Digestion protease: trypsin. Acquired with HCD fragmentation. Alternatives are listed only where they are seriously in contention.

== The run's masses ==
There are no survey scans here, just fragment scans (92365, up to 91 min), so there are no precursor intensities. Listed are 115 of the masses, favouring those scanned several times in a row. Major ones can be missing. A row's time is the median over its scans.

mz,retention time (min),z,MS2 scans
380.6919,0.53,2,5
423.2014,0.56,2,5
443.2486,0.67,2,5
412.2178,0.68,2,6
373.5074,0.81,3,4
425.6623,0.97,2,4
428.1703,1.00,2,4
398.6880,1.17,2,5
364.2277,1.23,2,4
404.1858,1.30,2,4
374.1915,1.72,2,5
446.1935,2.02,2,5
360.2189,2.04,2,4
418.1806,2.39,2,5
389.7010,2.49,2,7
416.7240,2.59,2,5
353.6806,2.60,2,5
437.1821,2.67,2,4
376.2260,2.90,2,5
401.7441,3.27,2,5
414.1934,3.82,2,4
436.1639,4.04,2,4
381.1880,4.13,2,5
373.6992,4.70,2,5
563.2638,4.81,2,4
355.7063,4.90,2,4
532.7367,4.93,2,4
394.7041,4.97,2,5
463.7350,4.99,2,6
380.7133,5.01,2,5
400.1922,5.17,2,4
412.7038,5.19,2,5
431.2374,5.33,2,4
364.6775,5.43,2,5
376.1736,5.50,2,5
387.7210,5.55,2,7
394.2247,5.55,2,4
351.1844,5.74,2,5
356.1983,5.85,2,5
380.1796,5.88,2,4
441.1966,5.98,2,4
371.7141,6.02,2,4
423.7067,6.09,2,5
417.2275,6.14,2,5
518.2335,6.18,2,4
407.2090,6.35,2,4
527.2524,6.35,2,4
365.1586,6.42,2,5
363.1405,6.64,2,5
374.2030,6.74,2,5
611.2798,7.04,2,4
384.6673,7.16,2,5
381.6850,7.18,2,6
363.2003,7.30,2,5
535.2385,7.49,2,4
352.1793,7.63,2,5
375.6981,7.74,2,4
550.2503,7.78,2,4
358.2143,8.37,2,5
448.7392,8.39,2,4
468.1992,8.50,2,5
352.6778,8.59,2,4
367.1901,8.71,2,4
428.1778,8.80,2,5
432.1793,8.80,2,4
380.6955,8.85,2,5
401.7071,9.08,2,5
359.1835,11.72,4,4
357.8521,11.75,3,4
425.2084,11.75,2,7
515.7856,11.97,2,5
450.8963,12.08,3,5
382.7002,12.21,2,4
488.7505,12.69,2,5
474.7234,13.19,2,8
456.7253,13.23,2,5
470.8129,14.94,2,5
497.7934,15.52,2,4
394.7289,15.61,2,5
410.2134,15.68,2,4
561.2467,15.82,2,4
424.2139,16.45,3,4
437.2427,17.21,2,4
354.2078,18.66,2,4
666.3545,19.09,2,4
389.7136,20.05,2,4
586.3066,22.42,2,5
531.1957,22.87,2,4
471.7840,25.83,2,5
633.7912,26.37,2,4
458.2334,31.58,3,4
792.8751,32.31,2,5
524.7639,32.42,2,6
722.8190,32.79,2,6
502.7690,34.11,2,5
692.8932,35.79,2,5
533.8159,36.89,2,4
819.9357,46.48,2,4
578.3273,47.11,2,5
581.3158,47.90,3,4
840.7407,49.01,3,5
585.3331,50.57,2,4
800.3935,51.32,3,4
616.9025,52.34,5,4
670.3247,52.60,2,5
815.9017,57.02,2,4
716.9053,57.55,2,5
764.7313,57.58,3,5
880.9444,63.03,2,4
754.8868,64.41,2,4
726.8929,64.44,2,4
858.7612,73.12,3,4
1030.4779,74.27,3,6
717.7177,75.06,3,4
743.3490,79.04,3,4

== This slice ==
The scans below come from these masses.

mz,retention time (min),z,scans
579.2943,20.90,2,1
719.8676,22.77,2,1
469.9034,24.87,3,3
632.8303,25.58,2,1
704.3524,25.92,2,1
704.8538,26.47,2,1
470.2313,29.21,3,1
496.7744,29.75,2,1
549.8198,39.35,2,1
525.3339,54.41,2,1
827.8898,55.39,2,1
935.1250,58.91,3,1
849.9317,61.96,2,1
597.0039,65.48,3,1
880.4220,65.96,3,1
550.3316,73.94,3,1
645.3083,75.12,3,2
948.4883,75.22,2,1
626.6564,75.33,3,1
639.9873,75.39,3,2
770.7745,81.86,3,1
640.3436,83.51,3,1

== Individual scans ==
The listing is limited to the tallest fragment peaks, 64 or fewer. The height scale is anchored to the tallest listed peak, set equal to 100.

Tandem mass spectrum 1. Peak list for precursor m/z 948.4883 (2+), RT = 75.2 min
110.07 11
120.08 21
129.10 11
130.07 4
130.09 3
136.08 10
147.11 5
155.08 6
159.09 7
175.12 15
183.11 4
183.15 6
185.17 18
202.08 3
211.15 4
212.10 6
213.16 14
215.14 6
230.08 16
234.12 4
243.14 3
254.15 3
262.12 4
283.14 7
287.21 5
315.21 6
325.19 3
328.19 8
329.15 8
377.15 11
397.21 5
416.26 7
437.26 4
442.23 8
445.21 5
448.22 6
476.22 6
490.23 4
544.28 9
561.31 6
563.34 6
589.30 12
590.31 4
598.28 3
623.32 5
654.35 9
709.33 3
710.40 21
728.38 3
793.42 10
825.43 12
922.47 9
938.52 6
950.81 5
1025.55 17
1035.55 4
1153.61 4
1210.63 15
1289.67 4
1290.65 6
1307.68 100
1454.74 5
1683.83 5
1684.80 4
Peak labels: y12 (1307.68), imm F (120.08), y6 (710.40), a2 (185.17), y9 (1025.55), int. DN (230.08), y11 (1210.63), y1 (175.12), b2 (213.16), b5 (589.30), y7 (825.43), int. DNF (377.15), y12^2 (654.35), b4 (442.23), b3 (328.19), int. VDN (329.15), int. PGQ (283.14), y4 (416.26), int. PG (155.08), y5 (563.34), a5 (561.31), y12-NH3 (1290.65), y8 (938.52), int. VDNF (476.22), y13 (1454.74), y15 (1683.83), int. NF-CO (234.12), y12-H2O (1289.67), y10 (1153.61), int. NF (262.12), int. DN-CO (202.08)
Putative peptide: IVDNFPGQSIDFFGALR
Estimated confidence: confident

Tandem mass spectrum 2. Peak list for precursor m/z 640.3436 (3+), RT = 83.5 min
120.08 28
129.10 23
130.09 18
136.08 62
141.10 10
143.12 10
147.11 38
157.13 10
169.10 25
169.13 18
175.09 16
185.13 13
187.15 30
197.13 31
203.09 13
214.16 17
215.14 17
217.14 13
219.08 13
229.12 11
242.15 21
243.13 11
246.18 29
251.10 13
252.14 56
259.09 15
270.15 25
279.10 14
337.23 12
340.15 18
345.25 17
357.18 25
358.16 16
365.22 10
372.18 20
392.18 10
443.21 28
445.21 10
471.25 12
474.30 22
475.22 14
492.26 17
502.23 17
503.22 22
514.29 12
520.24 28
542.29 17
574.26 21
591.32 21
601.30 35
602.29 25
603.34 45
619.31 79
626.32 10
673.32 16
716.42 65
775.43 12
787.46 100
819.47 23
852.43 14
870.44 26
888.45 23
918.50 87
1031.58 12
Peak labels: y7 (787.46), y8 (918.50), b5 (619.31), y6 (716.42), imm Y (136.08), int. PAT-H2O (252.14), y5 (603.34), y1 (147.11), b5-H2O (601.30), int. VP (197.13), int. TI-CO (187.15), y2 (246.18), b4 (520.24), int. ALEE (443.21), b8-H2O (870.44), int. PA (169.10), int. PAT (270.15), b3 (357.18), b8 (888.45), y1-H2O (129.10), b4-NH3 (503.22), y4 (474.30), b2 (242.15), a5 (591.32), int. LEE (372.18), int. VP-CO (169.13), b3-NH3 (340.15), y1-NH3 (130.09), a2 (214.16), y3 (345.25), int. TI (215.14), b4-H2O (502.23), int. EEV (358.16), int. MA-CO (175.09), int. EE (259.09), int. DY (279.10), int. DYVP (475.22), int. MA (203.09), int. AL (185.13), int. DY-CO (251.10), y9 (1031.58), int. LD (229.12), int. AL-CO (157.13), int. LDY (392.18), int. MALE (445.21), int. PA-CO (141.10)
Putative peptide: QLDYVPATIMALEEVVK
Estimated confidence: confident

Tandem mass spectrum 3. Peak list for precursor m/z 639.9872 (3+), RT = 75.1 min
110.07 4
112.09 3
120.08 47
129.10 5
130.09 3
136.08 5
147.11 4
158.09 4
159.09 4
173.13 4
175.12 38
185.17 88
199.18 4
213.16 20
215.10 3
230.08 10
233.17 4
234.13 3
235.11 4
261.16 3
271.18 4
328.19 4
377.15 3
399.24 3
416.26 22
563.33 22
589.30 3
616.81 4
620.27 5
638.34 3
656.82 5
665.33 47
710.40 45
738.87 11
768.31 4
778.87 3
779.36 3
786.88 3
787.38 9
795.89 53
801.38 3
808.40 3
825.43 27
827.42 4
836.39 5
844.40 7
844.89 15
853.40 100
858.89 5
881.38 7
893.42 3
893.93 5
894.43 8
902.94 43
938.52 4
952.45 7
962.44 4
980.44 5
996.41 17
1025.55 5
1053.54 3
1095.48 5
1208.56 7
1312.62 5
Peak labels: none made
Putative peptide: no confident match

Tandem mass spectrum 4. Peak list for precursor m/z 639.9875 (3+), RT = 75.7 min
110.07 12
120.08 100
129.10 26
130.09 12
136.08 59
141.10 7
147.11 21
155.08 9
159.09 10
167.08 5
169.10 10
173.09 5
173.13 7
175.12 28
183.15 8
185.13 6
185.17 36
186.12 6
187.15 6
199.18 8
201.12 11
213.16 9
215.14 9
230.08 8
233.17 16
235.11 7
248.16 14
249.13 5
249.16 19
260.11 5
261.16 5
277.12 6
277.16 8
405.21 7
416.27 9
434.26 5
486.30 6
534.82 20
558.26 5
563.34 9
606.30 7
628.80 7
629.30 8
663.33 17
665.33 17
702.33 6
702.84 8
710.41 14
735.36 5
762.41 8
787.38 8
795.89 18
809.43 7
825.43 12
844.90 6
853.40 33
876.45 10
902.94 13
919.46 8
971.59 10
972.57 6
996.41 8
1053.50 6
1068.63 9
Compared with scan 1, this peptide measures about 21.98 Da heavier. Shared peaks include that scan's b2, y1, y4, y5 and y6. Shifted by that mass, divided by the ion's charge: scan 1's y12^2 to 665.33.
Peak labels: imm F (120.08), a2 (185.17), y15^2 (853.40), y1 (175.12), y14^2 (795.89), y12^2 (665.33), y6 (710.41), y16^2 (902.94), y4 (416.27), y5 (563.34), b2 (213.16), y14-NH3^2 (787.38), y15-NH3^2 (844.90)
Putative peptide: IVDNFPGQSIDFFGALR and a sodium ion in place of a proton (+21.982 Da), position not fixed by the fragments
Estimated confidence: probable

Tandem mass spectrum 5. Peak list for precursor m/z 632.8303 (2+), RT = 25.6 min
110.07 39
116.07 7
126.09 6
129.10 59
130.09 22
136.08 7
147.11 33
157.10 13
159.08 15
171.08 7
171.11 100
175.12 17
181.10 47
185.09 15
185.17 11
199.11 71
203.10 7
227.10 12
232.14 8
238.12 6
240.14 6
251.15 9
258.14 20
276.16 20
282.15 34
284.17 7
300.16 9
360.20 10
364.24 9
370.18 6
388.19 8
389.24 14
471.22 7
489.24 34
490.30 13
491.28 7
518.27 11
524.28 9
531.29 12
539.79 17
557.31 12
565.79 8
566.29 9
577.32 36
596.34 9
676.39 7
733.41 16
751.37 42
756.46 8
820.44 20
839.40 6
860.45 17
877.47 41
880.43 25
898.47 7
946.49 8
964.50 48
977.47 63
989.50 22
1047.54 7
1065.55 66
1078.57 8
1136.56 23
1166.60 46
Peak labels: y9 (1136.56), y8 (989.50), y1 (175.12), y7 (860.45), y4 (531.29), b3-NH3 (388.19)
Putative peptide: KFESELLNER
Estimated confidence: probable

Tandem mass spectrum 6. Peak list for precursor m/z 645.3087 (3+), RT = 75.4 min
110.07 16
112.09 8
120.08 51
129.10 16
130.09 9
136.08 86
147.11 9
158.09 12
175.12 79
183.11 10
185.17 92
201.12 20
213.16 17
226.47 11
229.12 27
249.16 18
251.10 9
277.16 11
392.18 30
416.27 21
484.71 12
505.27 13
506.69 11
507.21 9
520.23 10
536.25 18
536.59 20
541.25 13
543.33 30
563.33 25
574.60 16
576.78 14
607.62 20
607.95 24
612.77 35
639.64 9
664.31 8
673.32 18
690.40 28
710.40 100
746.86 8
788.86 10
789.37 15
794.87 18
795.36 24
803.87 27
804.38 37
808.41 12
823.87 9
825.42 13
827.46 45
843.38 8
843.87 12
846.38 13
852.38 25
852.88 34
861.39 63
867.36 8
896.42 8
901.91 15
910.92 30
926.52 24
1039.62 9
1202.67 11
Relative to scan 1, this peptide measures about 37.94 Da heavier. The peaks in common include scan 1's b2, y1, y4, y5 and y6. Shifted by that mass, divided by the ion's charge: that scan's y12^2 to 673.32.
Peak labels: y6 (710.40), a2 (185.17), y1 (175.12), y15^2 (861.39), imm F (120.08), y15-NH3^2 (852.88), y16^2 (910.92), y14^2 (803.87), y5 (563.33), y15-H2O^2 (852.38), y16^3 M+1 (607.95), y14-NH3^2 (795.36), y4 (416.27), int. SI (201.12), y16^3 (607.62), y12^2 (673.32), y14-H2O^2 (794.87), b2 (213.16), y15^3 (574.60), y16-H2O^2 (901.91), y1-NH3 (158.09), int. SI-H2O (183.11), parent-NH3^3 (639.64), imm R-NH3 (112.09), y12-H2O^2 (664.31), y13^2 (746.86)
Putative peptide: IVDNFPGQSIDFFGALR with a calcium ion in place of two protons (+37.947 Da) (unlocalised)
Estimated confidence: probable

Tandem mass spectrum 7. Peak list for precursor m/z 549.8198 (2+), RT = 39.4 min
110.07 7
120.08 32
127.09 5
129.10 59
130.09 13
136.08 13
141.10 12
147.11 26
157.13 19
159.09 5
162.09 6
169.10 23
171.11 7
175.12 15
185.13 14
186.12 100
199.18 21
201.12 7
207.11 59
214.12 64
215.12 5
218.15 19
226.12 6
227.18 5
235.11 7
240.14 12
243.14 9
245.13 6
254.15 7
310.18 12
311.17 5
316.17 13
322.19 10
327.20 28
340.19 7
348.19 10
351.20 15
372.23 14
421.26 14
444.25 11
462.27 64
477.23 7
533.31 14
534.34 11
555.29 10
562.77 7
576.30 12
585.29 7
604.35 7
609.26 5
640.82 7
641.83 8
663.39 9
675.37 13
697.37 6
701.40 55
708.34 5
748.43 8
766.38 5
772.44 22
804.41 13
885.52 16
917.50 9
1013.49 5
Peak labels: a2 (186.12), b2 (214.12), y4 (462.27), y1-H2O (129.10), y7 (701.40), imm F (120.08), b3 (327.20), y1 (147.11), int. AP (169.10), y8 (772.44), y2 (218.15), int. LA-CO (157.13), y9 (885.52), y7^2 (351.20), y5 (533.31), int. LA (185.13), int. APF (316.17), y1-NH3 (130.09), int. APA (240.14), int. AP-CO (141.10), b3-NH3 (310.18), y3-NH3 (348.19), int. PAAPFA (555.29), y2-NH3 (201.12), y6 (604.35), int. PF (245.13), int. APAA (311.17)
Putative peptide: NVLAPAAPFAK
Estimated confidence: confident

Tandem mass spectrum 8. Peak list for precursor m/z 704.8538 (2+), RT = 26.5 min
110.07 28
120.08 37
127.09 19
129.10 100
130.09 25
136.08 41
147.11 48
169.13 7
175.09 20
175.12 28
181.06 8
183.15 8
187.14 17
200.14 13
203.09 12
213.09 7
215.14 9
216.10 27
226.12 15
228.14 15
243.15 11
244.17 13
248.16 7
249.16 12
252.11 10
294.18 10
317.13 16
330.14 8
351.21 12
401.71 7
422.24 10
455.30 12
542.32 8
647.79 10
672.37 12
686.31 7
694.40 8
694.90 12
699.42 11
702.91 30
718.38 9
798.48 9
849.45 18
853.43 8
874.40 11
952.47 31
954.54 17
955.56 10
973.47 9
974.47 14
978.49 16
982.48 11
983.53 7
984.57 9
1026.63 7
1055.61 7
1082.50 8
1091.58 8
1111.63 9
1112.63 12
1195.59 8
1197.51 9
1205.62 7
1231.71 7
Peak labels: y1-H2O (129.10), y1 (147.11), y1-NH3 (130.09), a2 (175.09), y7 (849.45), y8 (978.49), b3 (317.13), b2 (203.09), y9 (1091.58), y10 (1205.62)
Putative peptide: AMNLEMESNLKK via the M+1 peak
Estimated confidence: probable

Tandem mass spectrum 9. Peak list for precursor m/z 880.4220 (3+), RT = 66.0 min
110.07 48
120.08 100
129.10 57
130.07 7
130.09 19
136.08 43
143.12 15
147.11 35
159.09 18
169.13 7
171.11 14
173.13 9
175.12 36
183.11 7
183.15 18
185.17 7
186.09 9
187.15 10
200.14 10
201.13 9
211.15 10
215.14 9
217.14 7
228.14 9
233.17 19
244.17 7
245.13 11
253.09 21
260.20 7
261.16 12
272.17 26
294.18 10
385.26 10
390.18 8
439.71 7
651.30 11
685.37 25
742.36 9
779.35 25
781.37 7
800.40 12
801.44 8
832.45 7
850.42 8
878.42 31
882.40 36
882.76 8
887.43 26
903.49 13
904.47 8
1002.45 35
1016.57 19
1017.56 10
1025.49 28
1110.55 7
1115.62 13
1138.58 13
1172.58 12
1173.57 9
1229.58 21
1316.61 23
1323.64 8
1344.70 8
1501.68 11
Peak labels: imm F (120.08), imm H (110.07), y1 (175.12), y9 (1002.45), b8 (878.42), b9 (1025.49), y8 (887.43), y2 (272.17), y6 (685.37), b7 (779.35), y13 (1316.61), b2 (253.09), y12 (1229.58), int. FL-CO (233.17), int. LP-CO (183.15), int. LG-CO (143.12), int. LG (171.11), b10 (1138.58), y7 (800.40), int. FL (261.16), y15 (1501.68), b6 (651.30), y3 (385.26), int. LP (211.15), int. QV-CO (200.14), int. GQ (186.09), int. QV (228.14), b12 (1323.64), b7^2 (390.18), b8^2 (439.71)
Putative peptide: DHPGMIQVFLGQSGGLDSDGNELPR
Estimated confidence: confident

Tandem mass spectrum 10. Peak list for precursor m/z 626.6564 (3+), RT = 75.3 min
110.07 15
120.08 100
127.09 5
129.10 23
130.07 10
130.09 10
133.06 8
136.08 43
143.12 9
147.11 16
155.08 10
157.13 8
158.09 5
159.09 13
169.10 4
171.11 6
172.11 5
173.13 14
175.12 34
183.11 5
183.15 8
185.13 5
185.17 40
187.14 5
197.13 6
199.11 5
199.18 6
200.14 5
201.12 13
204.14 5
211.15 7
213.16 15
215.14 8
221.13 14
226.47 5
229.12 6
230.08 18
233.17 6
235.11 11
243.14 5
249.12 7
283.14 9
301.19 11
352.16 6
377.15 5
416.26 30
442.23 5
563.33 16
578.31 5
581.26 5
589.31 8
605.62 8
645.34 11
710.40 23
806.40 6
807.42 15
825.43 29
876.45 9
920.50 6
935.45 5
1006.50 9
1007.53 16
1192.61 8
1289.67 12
Relative to scan 1, this peptide measures about 18.01 Da lighter. Recurring here: scan 1's b2, b4, b5, y1, y4, y5 and y6. Shifted by that mass: scan 1's y7 to 807.42, y8 to 920.50, y9 to 1007.53, y11 to 1192.61, y12 to 1289.67.
Peak labels: imm F (120.08), a2 (185.17), y1 (175.12), y4 (416.26), y6 (710.40), int. DN (230.08), y9 (1007.53), y5 (563.33), b2 (213.16), y7 (807.42), int. SI-CO (173.13), int. SI (201.12), y12 (1289.67), y12^2 (645.34), int. PG (155.08), int. PGQ (283.14), b5 (589.31), y11 (1192.61), int. AL-CO (157.13), y8 (920.50), int. FFG (352.16), y1-NH3 (158.09), int. SI-H2O (183.11), int. PG-CO (127.09), int. AL (185.13), int. DNF (377.15), b4 (442.23)
Putative peptide: IVDNFPGQSID(-18.01)FFGALR
Estimated confidence: possible
Next best: IVDNFPGQS(-18.01)IDFFGALR - unlikely

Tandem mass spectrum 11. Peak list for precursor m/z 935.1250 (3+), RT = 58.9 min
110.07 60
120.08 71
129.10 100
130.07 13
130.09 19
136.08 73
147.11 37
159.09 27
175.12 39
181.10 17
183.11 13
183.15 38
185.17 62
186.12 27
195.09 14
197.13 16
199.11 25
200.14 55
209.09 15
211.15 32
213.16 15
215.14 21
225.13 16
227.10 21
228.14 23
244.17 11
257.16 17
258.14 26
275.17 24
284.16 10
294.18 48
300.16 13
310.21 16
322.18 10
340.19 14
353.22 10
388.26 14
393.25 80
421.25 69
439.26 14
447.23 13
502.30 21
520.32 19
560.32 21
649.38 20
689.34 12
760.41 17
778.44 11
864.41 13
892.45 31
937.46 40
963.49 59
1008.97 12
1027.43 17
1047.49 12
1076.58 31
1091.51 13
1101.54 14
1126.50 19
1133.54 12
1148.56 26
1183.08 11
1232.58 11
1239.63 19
Peak labels: y1-H2O (129.10), imm Y (136.08), imm F (120.08), b4-H2O (421.25), int. LV-CO (185.17), y8 (963.49), int. NI-CO (200.14), int. PL-CO (183.15), y1 (147.11), int. PL (211.15), y9 (1076.58), y7 (892.45), int. GK (186.12), y2-NH3 (258.14), a2 (199.11), y2 (275.17), int. NI (228.14), y4 (502.30), b2 (227.10), y5 (649.38), y10 (1239.63), b5-H2O (520.32), y1-NH3 (130.09), y6-H2O (760.41), y2-H2O (257.16), int. PLV (310.21), int. LV (213.16), b2-H2O (209.09), y3 (388.26), y19-CH4SO^2 (1101.54), b4 (439.26), b3 (340.19), b15^2 (864.41), y19^2 (1133.54), y20^2 (1183.08), b7-H2O^2 (353.22), b3-H2O (322.18)
Putative peptide: EPLVVGKPSTFM(+15.99)M(+15.99)DYLANEFNIQK
Estimated confidence: confident

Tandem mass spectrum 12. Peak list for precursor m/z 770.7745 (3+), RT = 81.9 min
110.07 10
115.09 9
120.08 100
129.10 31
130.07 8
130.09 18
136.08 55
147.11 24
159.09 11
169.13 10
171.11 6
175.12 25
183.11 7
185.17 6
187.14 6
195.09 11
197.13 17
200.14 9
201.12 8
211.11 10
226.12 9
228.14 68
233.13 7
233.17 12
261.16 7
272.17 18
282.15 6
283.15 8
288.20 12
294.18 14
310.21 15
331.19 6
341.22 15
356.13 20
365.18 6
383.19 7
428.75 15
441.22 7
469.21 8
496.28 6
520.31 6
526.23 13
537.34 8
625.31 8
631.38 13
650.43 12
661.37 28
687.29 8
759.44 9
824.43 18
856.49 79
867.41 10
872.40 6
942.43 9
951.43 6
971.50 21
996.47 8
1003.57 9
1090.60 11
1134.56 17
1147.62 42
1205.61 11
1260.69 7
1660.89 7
Peak labels: imm F (120.08), y7 (856.49), b2 (228.14), y10 (1147.62), y1 (175.12), int. PV (197.13), y7^2 (428.75), int. LPV (310.21), b3 (341.22), y5 (631.38), y2 (288.20), b6 (650.43), y9 (1090.60), int. PV-CO (169.13), b2-NH3 (211.11), y8 (1003.57), int. PQ (226.12), y6 (759.44), a2 (200.14), b5 (537.34), y11 (1260.69), y15 (1660.89), b5-NH3 (520.31), int. IG (171.11)
Putative peptide: LNLPVLPTTTIGSFPQTLELR
Estimated confidence: confident

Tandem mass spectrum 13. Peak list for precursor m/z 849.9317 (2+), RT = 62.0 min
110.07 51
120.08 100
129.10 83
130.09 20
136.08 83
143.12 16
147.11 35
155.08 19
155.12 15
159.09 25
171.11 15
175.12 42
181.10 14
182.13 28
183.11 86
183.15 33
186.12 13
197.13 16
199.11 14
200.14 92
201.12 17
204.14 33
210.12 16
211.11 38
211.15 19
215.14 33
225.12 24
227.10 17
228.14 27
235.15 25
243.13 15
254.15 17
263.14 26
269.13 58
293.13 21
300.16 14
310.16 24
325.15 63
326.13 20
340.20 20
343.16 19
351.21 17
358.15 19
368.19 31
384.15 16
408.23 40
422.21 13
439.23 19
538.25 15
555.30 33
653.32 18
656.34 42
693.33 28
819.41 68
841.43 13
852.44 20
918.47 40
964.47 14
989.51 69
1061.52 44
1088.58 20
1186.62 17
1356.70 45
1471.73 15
Peak labels: imm F (120.08), a2 (200.14), y1-H2O (129.10), imm Y (136.08), y9 (989.51), y7 (819.41), b3-H2O (325.15), int. PGN (269.13), y13 (1356.70), y6 (656.34), y4 (408.23), y8 (918.47), b2-NH3 (211.11), y1 (147.11), y2 (204.14), y5 (555.30), int. PGNV (368.19), b7-NH3 (693.33), b2 (228.14), int. VY (263.14), int. VY-CO (235.15), y10 (1088.58), b3-NH3 (326.13), y1-NH3 (130.09), b3 (343.16), int. PGNVA (439.23), int. PG (155.08), y3 (351.21), b2-H2O (210.12), int. VA-CO (143.12), int. VA (171.11), y14 (1471.73), b4-H2O (422.21), y2-H2O (186.12)
Putative peptide: QVDPGNVAVYTFGFGK
Estimated confidence: confident

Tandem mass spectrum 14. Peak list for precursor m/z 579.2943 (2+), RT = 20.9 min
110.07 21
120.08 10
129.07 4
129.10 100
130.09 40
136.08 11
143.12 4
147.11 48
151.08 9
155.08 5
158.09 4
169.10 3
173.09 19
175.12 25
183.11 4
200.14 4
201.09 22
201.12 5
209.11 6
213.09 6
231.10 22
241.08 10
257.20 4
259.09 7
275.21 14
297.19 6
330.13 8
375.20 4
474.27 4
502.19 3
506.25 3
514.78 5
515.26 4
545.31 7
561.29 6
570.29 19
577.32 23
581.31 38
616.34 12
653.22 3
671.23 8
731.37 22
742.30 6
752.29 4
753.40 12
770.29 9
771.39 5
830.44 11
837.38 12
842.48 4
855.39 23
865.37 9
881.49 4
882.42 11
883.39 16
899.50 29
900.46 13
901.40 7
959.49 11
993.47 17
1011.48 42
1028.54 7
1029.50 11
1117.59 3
Peak labels: y1-H2O (129.10), y1 (147.11), b9 (1011.48), y1-NH3 (130.09), y8 (899.50), a8 (855.39), a2 (231.10), parent-H2O^2 (570.29), b9-H2O (993.47), b8 (883.39), y2 (275.21), b2-H2O (241.08), imm F (120.08), b7 (770.29), b8-H2O (865.37), b6 (671.23), b2 (259.09), y9 (1028.54), a7 (742.30), y9^2 (514.78), y2-H2O (257.20), y8-H2O (881.49), b7-H2O (752.29), y7 (842.48), b5-H2O (502.19), b6-H2O (653.22), b9^2 (506.25)
Putative peptide: EEGGFEVIKK, carrying a sodium ion in place of a proton (+21.982 Da) at an undetermined site
Estimated confidence: probable

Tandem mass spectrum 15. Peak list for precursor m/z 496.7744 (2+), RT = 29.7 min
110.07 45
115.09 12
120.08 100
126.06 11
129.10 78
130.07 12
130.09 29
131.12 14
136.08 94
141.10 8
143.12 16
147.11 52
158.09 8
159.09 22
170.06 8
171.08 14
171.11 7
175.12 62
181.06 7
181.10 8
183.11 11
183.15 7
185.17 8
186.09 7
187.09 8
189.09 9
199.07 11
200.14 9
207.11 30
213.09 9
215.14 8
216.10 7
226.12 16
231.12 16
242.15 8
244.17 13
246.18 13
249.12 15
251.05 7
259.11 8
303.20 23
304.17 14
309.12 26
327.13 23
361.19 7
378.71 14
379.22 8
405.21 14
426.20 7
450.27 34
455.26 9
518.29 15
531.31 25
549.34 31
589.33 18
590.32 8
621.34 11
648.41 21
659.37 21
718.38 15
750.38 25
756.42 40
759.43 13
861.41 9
Peak labels: imm F (120.08), y1-H2O (129.10), y1 (147.11), y4 (450.27), y5 (549.34), y1-NH3 (130.09), b3-H2O (327.13), y3 (303.20), y6 (648.41), int. VFG (304.17), y2 (246.18), b2-H2O (199.07), a2 (189.09), b4-H2O (426.20)
Putative peptide: ESQVVFGVK
Estimated confidence: confident

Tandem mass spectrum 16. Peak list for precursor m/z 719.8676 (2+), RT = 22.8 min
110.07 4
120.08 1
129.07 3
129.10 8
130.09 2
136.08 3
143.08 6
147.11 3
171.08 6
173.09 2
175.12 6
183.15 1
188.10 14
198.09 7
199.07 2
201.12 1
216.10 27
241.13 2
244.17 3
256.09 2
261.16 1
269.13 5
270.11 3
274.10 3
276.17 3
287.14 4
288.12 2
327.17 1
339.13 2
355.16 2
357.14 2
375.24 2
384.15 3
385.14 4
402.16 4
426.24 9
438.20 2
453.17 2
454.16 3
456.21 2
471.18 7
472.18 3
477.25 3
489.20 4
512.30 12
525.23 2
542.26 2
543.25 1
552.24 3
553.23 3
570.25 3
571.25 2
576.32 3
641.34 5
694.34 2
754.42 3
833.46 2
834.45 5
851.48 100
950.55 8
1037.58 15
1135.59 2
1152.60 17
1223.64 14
Peak labels: y7 (851.48), b2 (216.10), y10 (1152.60), y9 (1037.58), y11 (1223.64), a2 (188.10), y4 (512.30), y7^2 (426.24), y8 (950.55), b5-H2O (471.18), b2-H2O (198.09), y1 (175.12), b3-H2O (269.13), y7-NH3 (834.45), y5 (641.34), b4 (402.16), b5 (489.20), imm H (110.07), b3 (287.14), b4-NH3 (385.14), y2 (276.17), y6 (754.42), int. ADS (274.10), b6-H2O (570.25), int. PLEH (477.25), b3-NH3 (270.11), int. PLEHV (576.32), int. ADS-H2O (256.09), y3 (375.24), int. TAD (288.12), b2-NH3 (199.07), int. TA (173.09), y7-H2O (833.46), int. VT (201.12)
Putative peptide: NTADSVPLEHVTR
Estimated confidence: confident

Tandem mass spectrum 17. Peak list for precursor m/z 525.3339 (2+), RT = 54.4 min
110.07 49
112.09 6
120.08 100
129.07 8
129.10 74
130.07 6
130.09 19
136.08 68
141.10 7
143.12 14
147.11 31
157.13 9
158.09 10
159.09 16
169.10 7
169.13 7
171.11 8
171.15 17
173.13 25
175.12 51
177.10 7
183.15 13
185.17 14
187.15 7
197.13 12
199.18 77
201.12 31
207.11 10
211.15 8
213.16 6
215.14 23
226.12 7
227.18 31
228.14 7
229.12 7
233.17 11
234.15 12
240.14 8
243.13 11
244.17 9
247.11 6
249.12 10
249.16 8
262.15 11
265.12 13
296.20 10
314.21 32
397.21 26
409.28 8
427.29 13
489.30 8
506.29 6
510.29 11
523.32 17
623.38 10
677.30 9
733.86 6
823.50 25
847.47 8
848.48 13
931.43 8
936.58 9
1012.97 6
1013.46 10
Peak labels: a2 (199.18), y1-H2O (129.10), imm Y (136.08), b3 (314.21), y1 (147.11), b2 (227.18), y3 (397.21), y7 (823.50), y1-NH3 (130.09), b4 (427.29), y2 (234.15), y4 (510.29), y5 (623.38), b3-H2O (296.20), y8 (936.58), b4-H2O (409.28)
Putative peptide: ILSILIYSK
Estimated confidence: confident

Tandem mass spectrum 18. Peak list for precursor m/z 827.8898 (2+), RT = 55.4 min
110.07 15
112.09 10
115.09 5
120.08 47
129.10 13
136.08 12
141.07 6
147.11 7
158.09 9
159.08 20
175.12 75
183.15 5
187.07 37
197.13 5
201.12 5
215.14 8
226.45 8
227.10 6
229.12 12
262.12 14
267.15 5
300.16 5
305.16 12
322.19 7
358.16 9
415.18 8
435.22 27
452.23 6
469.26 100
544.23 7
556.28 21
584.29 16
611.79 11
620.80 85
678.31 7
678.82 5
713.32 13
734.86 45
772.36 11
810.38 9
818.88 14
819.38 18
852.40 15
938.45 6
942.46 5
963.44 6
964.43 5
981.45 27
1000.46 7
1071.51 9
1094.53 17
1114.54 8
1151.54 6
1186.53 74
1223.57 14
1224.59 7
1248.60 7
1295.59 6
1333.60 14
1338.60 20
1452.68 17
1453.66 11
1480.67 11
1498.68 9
Peak labels: y3 (469.26), y9^2 (620.80), y1 (175.12), b10 (1186.53), imm F (120.08), y11^2 (734.86), b2 (187.07), y6^2 (435.22), y7-NH3 (981.45), y8^2 (556.28), a2 (159.08), y10-NH3 (1338.60), parent-NH3^2 (819.38), y8-NH3 (1094.53), a12 (1452.68), y4 (584.29), y6-NH3 (852.40), parent-H2O^2 (818.88), b11 (1333.60), y9-NH3 (1223.57), int. LD (229.12), y2-NH3 (305.16), b12 (1480.67), imm R-NH3 (112.09), y1-NH3 (158.09), int. ELD (358.16), b9 (1071.51), b4 (415.18), y2 (322.19), y10^2 (678.31), b5 (544.23), y3-NH3 (452.23), int. LD-CO (201.12), b3 (300.16), b8 (942.46)
Putative peptide: GELDELEREDFFR
Estimated confidence: confident

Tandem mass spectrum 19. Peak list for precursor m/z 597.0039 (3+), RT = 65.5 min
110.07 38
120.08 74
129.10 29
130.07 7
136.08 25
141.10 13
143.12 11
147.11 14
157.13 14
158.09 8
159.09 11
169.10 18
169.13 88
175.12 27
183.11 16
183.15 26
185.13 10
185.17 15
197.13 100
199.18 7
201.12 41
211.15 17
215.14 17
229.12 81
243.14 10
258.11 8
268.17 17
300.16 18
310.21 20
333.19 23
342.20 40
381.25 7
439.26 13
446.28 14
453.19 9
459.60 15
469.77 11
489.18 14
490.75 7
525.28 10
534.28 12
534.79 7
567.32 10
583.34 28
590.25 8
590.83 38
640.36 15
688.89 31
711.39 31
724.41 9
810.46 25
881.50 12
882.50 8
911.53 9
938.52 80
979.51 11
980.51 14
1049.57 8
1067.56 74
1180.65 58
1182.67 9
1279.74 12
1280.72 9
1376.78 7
Peak labels: int. PV (197.13), int. PV-CO (169.13), b2 (229.12), y9 (938.52), y10 (1067.56), y11 (1180.65), a2 (201.12), b3 (342.20), y11^2 (590.83), imm H (110.07), y6 (711.39), y13^2 (688.89), y5 (583.34), y1 (175.12), y7 (810.46), y3 (333.19), int. PVI (310.21), int. AP (169.10), int. DIA (300.16), int. APV (268.17), int. IE-CO (215.14), y12^2 (640.36), y4 (446.28), int. IA-CO (157.13), int. AP-CO (141.10), int. PVIE (439.26), y8 (881.50), y9^2 (469.77), int. IE (243.14), int. PVIEGA (567.32), int. IA (185.13), y10-H2O^2 (525.28), y14^2 (724.41), int. EGA (258.11), y1-NH3 (158.09), int. IAPV (381.25), y13 (1376.78)
Putative peptide: IDIAPVIEGAVQHIASR
Estimated confidence: confident

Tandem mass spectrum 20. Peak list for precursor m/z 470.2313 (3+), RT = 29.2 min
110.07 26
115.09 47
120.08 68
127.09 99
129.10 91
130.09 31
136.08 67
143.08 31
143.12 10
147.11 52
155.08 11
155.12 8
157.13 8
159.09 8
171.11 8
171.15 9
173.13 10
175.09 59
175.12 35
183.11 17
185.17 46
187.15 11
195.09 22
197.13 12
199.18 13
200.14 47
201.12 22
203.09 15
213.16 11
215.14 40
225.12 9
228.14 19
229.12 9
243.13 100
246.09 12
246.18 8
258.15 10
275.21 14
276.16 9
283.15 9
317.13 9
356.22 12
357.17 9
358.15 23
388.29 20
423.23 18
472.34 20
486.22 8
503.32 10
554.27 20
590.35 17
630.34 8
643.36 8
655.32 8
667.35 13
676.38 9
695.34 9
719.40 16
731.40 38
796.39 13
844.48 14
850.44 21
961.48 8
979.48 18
Peak labels: y1-H2O (129.10), a2 (175.09), y1 (147.11), y1-NH3 (130.09), y7 (850.44), y3 (388.29), y8 (979.48), y5 (590.35), y6 (719.40), b2 (203.09), y2 (275.21), y4 (503.32), b3 (317.13), y8-H2O (961.48)
Putative peptide: AMNLEMESN(+0.98)LKK
Estimated confidence: confident

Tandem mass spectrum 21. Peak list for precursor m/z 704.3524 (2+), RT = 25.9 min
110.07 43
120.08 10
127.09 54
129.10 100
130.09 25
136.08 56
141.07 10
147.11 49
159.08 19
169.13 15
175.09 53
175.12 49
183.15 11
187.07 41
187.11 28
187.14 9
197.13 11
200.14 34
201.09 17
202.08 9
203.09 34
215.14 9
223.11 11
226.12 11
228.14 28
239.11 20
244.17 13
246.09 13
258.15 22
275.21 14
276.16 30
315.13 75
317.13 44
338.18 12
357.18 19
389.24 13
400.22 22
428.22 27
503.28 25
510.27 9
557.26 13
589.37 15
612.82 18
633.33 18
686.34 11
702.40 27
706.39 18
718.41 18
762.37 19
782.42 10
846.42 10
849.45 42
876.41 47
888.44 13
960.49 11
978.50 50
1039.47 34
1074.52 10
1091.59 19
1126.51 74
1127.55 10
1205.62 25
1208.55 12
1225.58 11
Against scan 20, the neutral mass is about 0.98 Da lighter. Recurring here: scan 20's b2, b3, y1 and y2. Moved by the same mass: that scan's y5 to 589.37, y6 to 718.41, y7 to 849.45, y8 to 978.50.
Peak labels: y1-H2O (129.10), a2 (175.09), y8 (978.50), y1 (147.11), b3 (317.13), y7 (849.45), b2 (203.09), y1-NH3 (130.09), y10 (1205.62), y9 (1091.59), y6 (718.41), y5 (589.37), y2 (275.21), y8-H2O (960.49)
Putative peptide: AMNLEMESNLKK
Estimated confidence: confident

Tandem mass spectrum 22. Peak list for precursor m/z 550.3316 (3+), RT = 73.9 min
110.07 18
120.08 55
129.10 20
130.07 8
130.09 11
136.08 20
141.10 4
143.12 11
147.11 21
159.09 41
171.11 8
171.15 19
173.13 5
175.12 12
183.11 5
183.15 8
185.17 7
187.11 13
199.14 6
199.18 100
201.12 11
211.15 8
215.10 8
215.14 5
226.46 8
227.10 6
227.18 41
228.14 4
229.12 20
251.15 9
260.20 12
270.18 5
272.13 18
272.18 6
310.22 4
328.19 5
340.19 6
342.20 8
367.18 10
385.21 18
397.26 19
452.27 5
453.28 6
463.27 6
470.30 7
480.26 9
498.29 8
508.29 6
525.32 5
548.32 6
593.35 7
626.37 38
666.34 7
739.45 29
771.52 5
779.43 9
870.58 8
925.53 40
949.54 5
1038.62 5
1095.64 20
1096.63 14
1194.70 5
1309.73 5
Peak labels: a2 (199.18), imm W (159.09), b2 (227.18), y7 (925.53), y5 (626.37), y6 (739.45), y1 (147.11), y1-H2O (129.10), int. LD (229.12), y9 (1095.64), y3 (397.26), int. LDVG (385.21), int. DVG (272.13), imm H (110.07), int. DV-CO (187.11), y2 (260.20), int. GL-CO (143.12), y1-NH3 (130.09), int. LD-CO (201.12), int. TQH (367.18), int. HI (251.15), int. LTQH (480.26), int. GL (171.11), int. LLD (342.20), int. DV (215.10), y9^2 (548.32), y4-NH3 (508.29), y7^2 (463.27), y10 (1194.70), y4 (525.32), int. LDV (328.19), int. LT (215.14), y8 (1038.62), y11 (1309.73), int. VGL (270.18)
Putative peptide: LLLDVGLWLTQHIK
Estimated confidence: confident

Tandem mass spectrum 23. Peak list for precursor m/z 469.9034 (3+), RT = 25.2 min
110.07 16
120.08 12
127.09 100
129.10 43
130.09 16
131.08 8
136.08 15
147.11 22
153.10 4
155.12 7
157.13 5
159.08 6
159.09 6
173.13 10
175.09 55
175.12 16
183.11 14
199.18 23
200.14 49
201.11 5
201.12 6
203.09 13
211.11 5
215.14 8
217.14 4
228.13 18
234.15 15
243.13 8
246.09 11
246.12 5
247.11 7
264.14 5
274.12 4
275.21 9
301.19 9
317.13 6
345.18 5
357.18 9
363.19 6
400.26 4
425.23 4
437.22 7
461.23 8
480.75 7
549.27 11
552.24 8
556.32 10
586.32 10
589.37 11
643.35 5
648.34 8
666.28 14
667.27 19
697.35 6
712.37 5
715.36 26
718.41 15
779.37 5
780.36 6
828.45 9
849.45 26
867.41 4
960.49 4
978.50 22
The same neutral mass as scan 21, in a different charge state. Recurring here: scan 21's b2, b3, y1, y2, y5, y6, y7 and y8.
Peak labels: a2 (175.09), y1-H2O (129.10), y7 (849.45), y1 (147.11), y8 (978.50), y1-NH3 (130.09), y6 (718.41), b2 (203.09), y5 (589.37), int. NLE (357.18), y2 (275.21), y8-H2O^2 (480.75), b3 (317.13), y8-H2O (960.49), y7^2 (425.23)
Putative peptide: AMNLEMESNLKK
Estimated confidence: confident
Likely co-fragmented peptide: ASLNDFDR [z=2] - b2 (159.08), y1 (175.12), y3 (437.22), y4 (552.24), y5 (666.28), y6 (779.37)

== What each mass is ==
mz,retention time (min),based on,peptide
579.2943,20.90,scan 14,EEGGFEVIKK with a sodium ion in place of a proton (+21.982 Da) (unlocalised)
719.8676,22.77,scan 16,NTADSVPLEHVTR
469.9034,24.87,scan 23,AMNLEMESNLKK
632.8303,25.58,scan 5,KFESELLNER
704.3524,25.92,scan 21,AMNLEMESNLKK
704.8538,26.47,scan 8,AMNLEMESNLKK via the M+1 peak
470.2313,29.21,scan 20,AMNLEMESN(+0.98)LKK
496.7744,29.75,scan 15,ESQVVFGVK
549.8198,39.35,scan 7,NVLAPAAPFAK
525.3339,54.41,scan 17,ILSILIYSK
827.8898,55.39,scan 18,GELDELEREDFFR
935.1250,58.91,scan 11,EPLVVGKPSTFM(+15.99)M(+15.99)DYLANEFNIQK
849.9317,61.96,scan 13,QVDPGNVAVYTFGFGK
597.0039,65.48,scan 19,IDIAPVIEGAVQHIASR
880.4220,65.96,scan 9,DHPGMIQVFLGQSGGLDSDGNELPR
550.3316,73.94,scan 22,LLLDVGLWLTQHIK
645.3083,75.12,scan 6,IVDNFPGQSIDFFGALR + a calcium ion in place of two protons (+37.947 Da) (site open)
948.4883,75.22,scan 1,IVDNFPGQSIDFFGALR
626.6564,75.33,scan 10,IVDNFPGQSID(-18.01)FFGALR (site uncertain)
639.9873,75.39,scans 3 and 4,IVDNFPGQSIDFFGALR with a sodium ion in place of a proton (+21.982 Da); the site is not settled
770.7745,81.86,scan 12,LNLPVLPTTTIGSFPQTLELR
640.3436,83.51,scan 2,QLDYVPATIMALEEVVK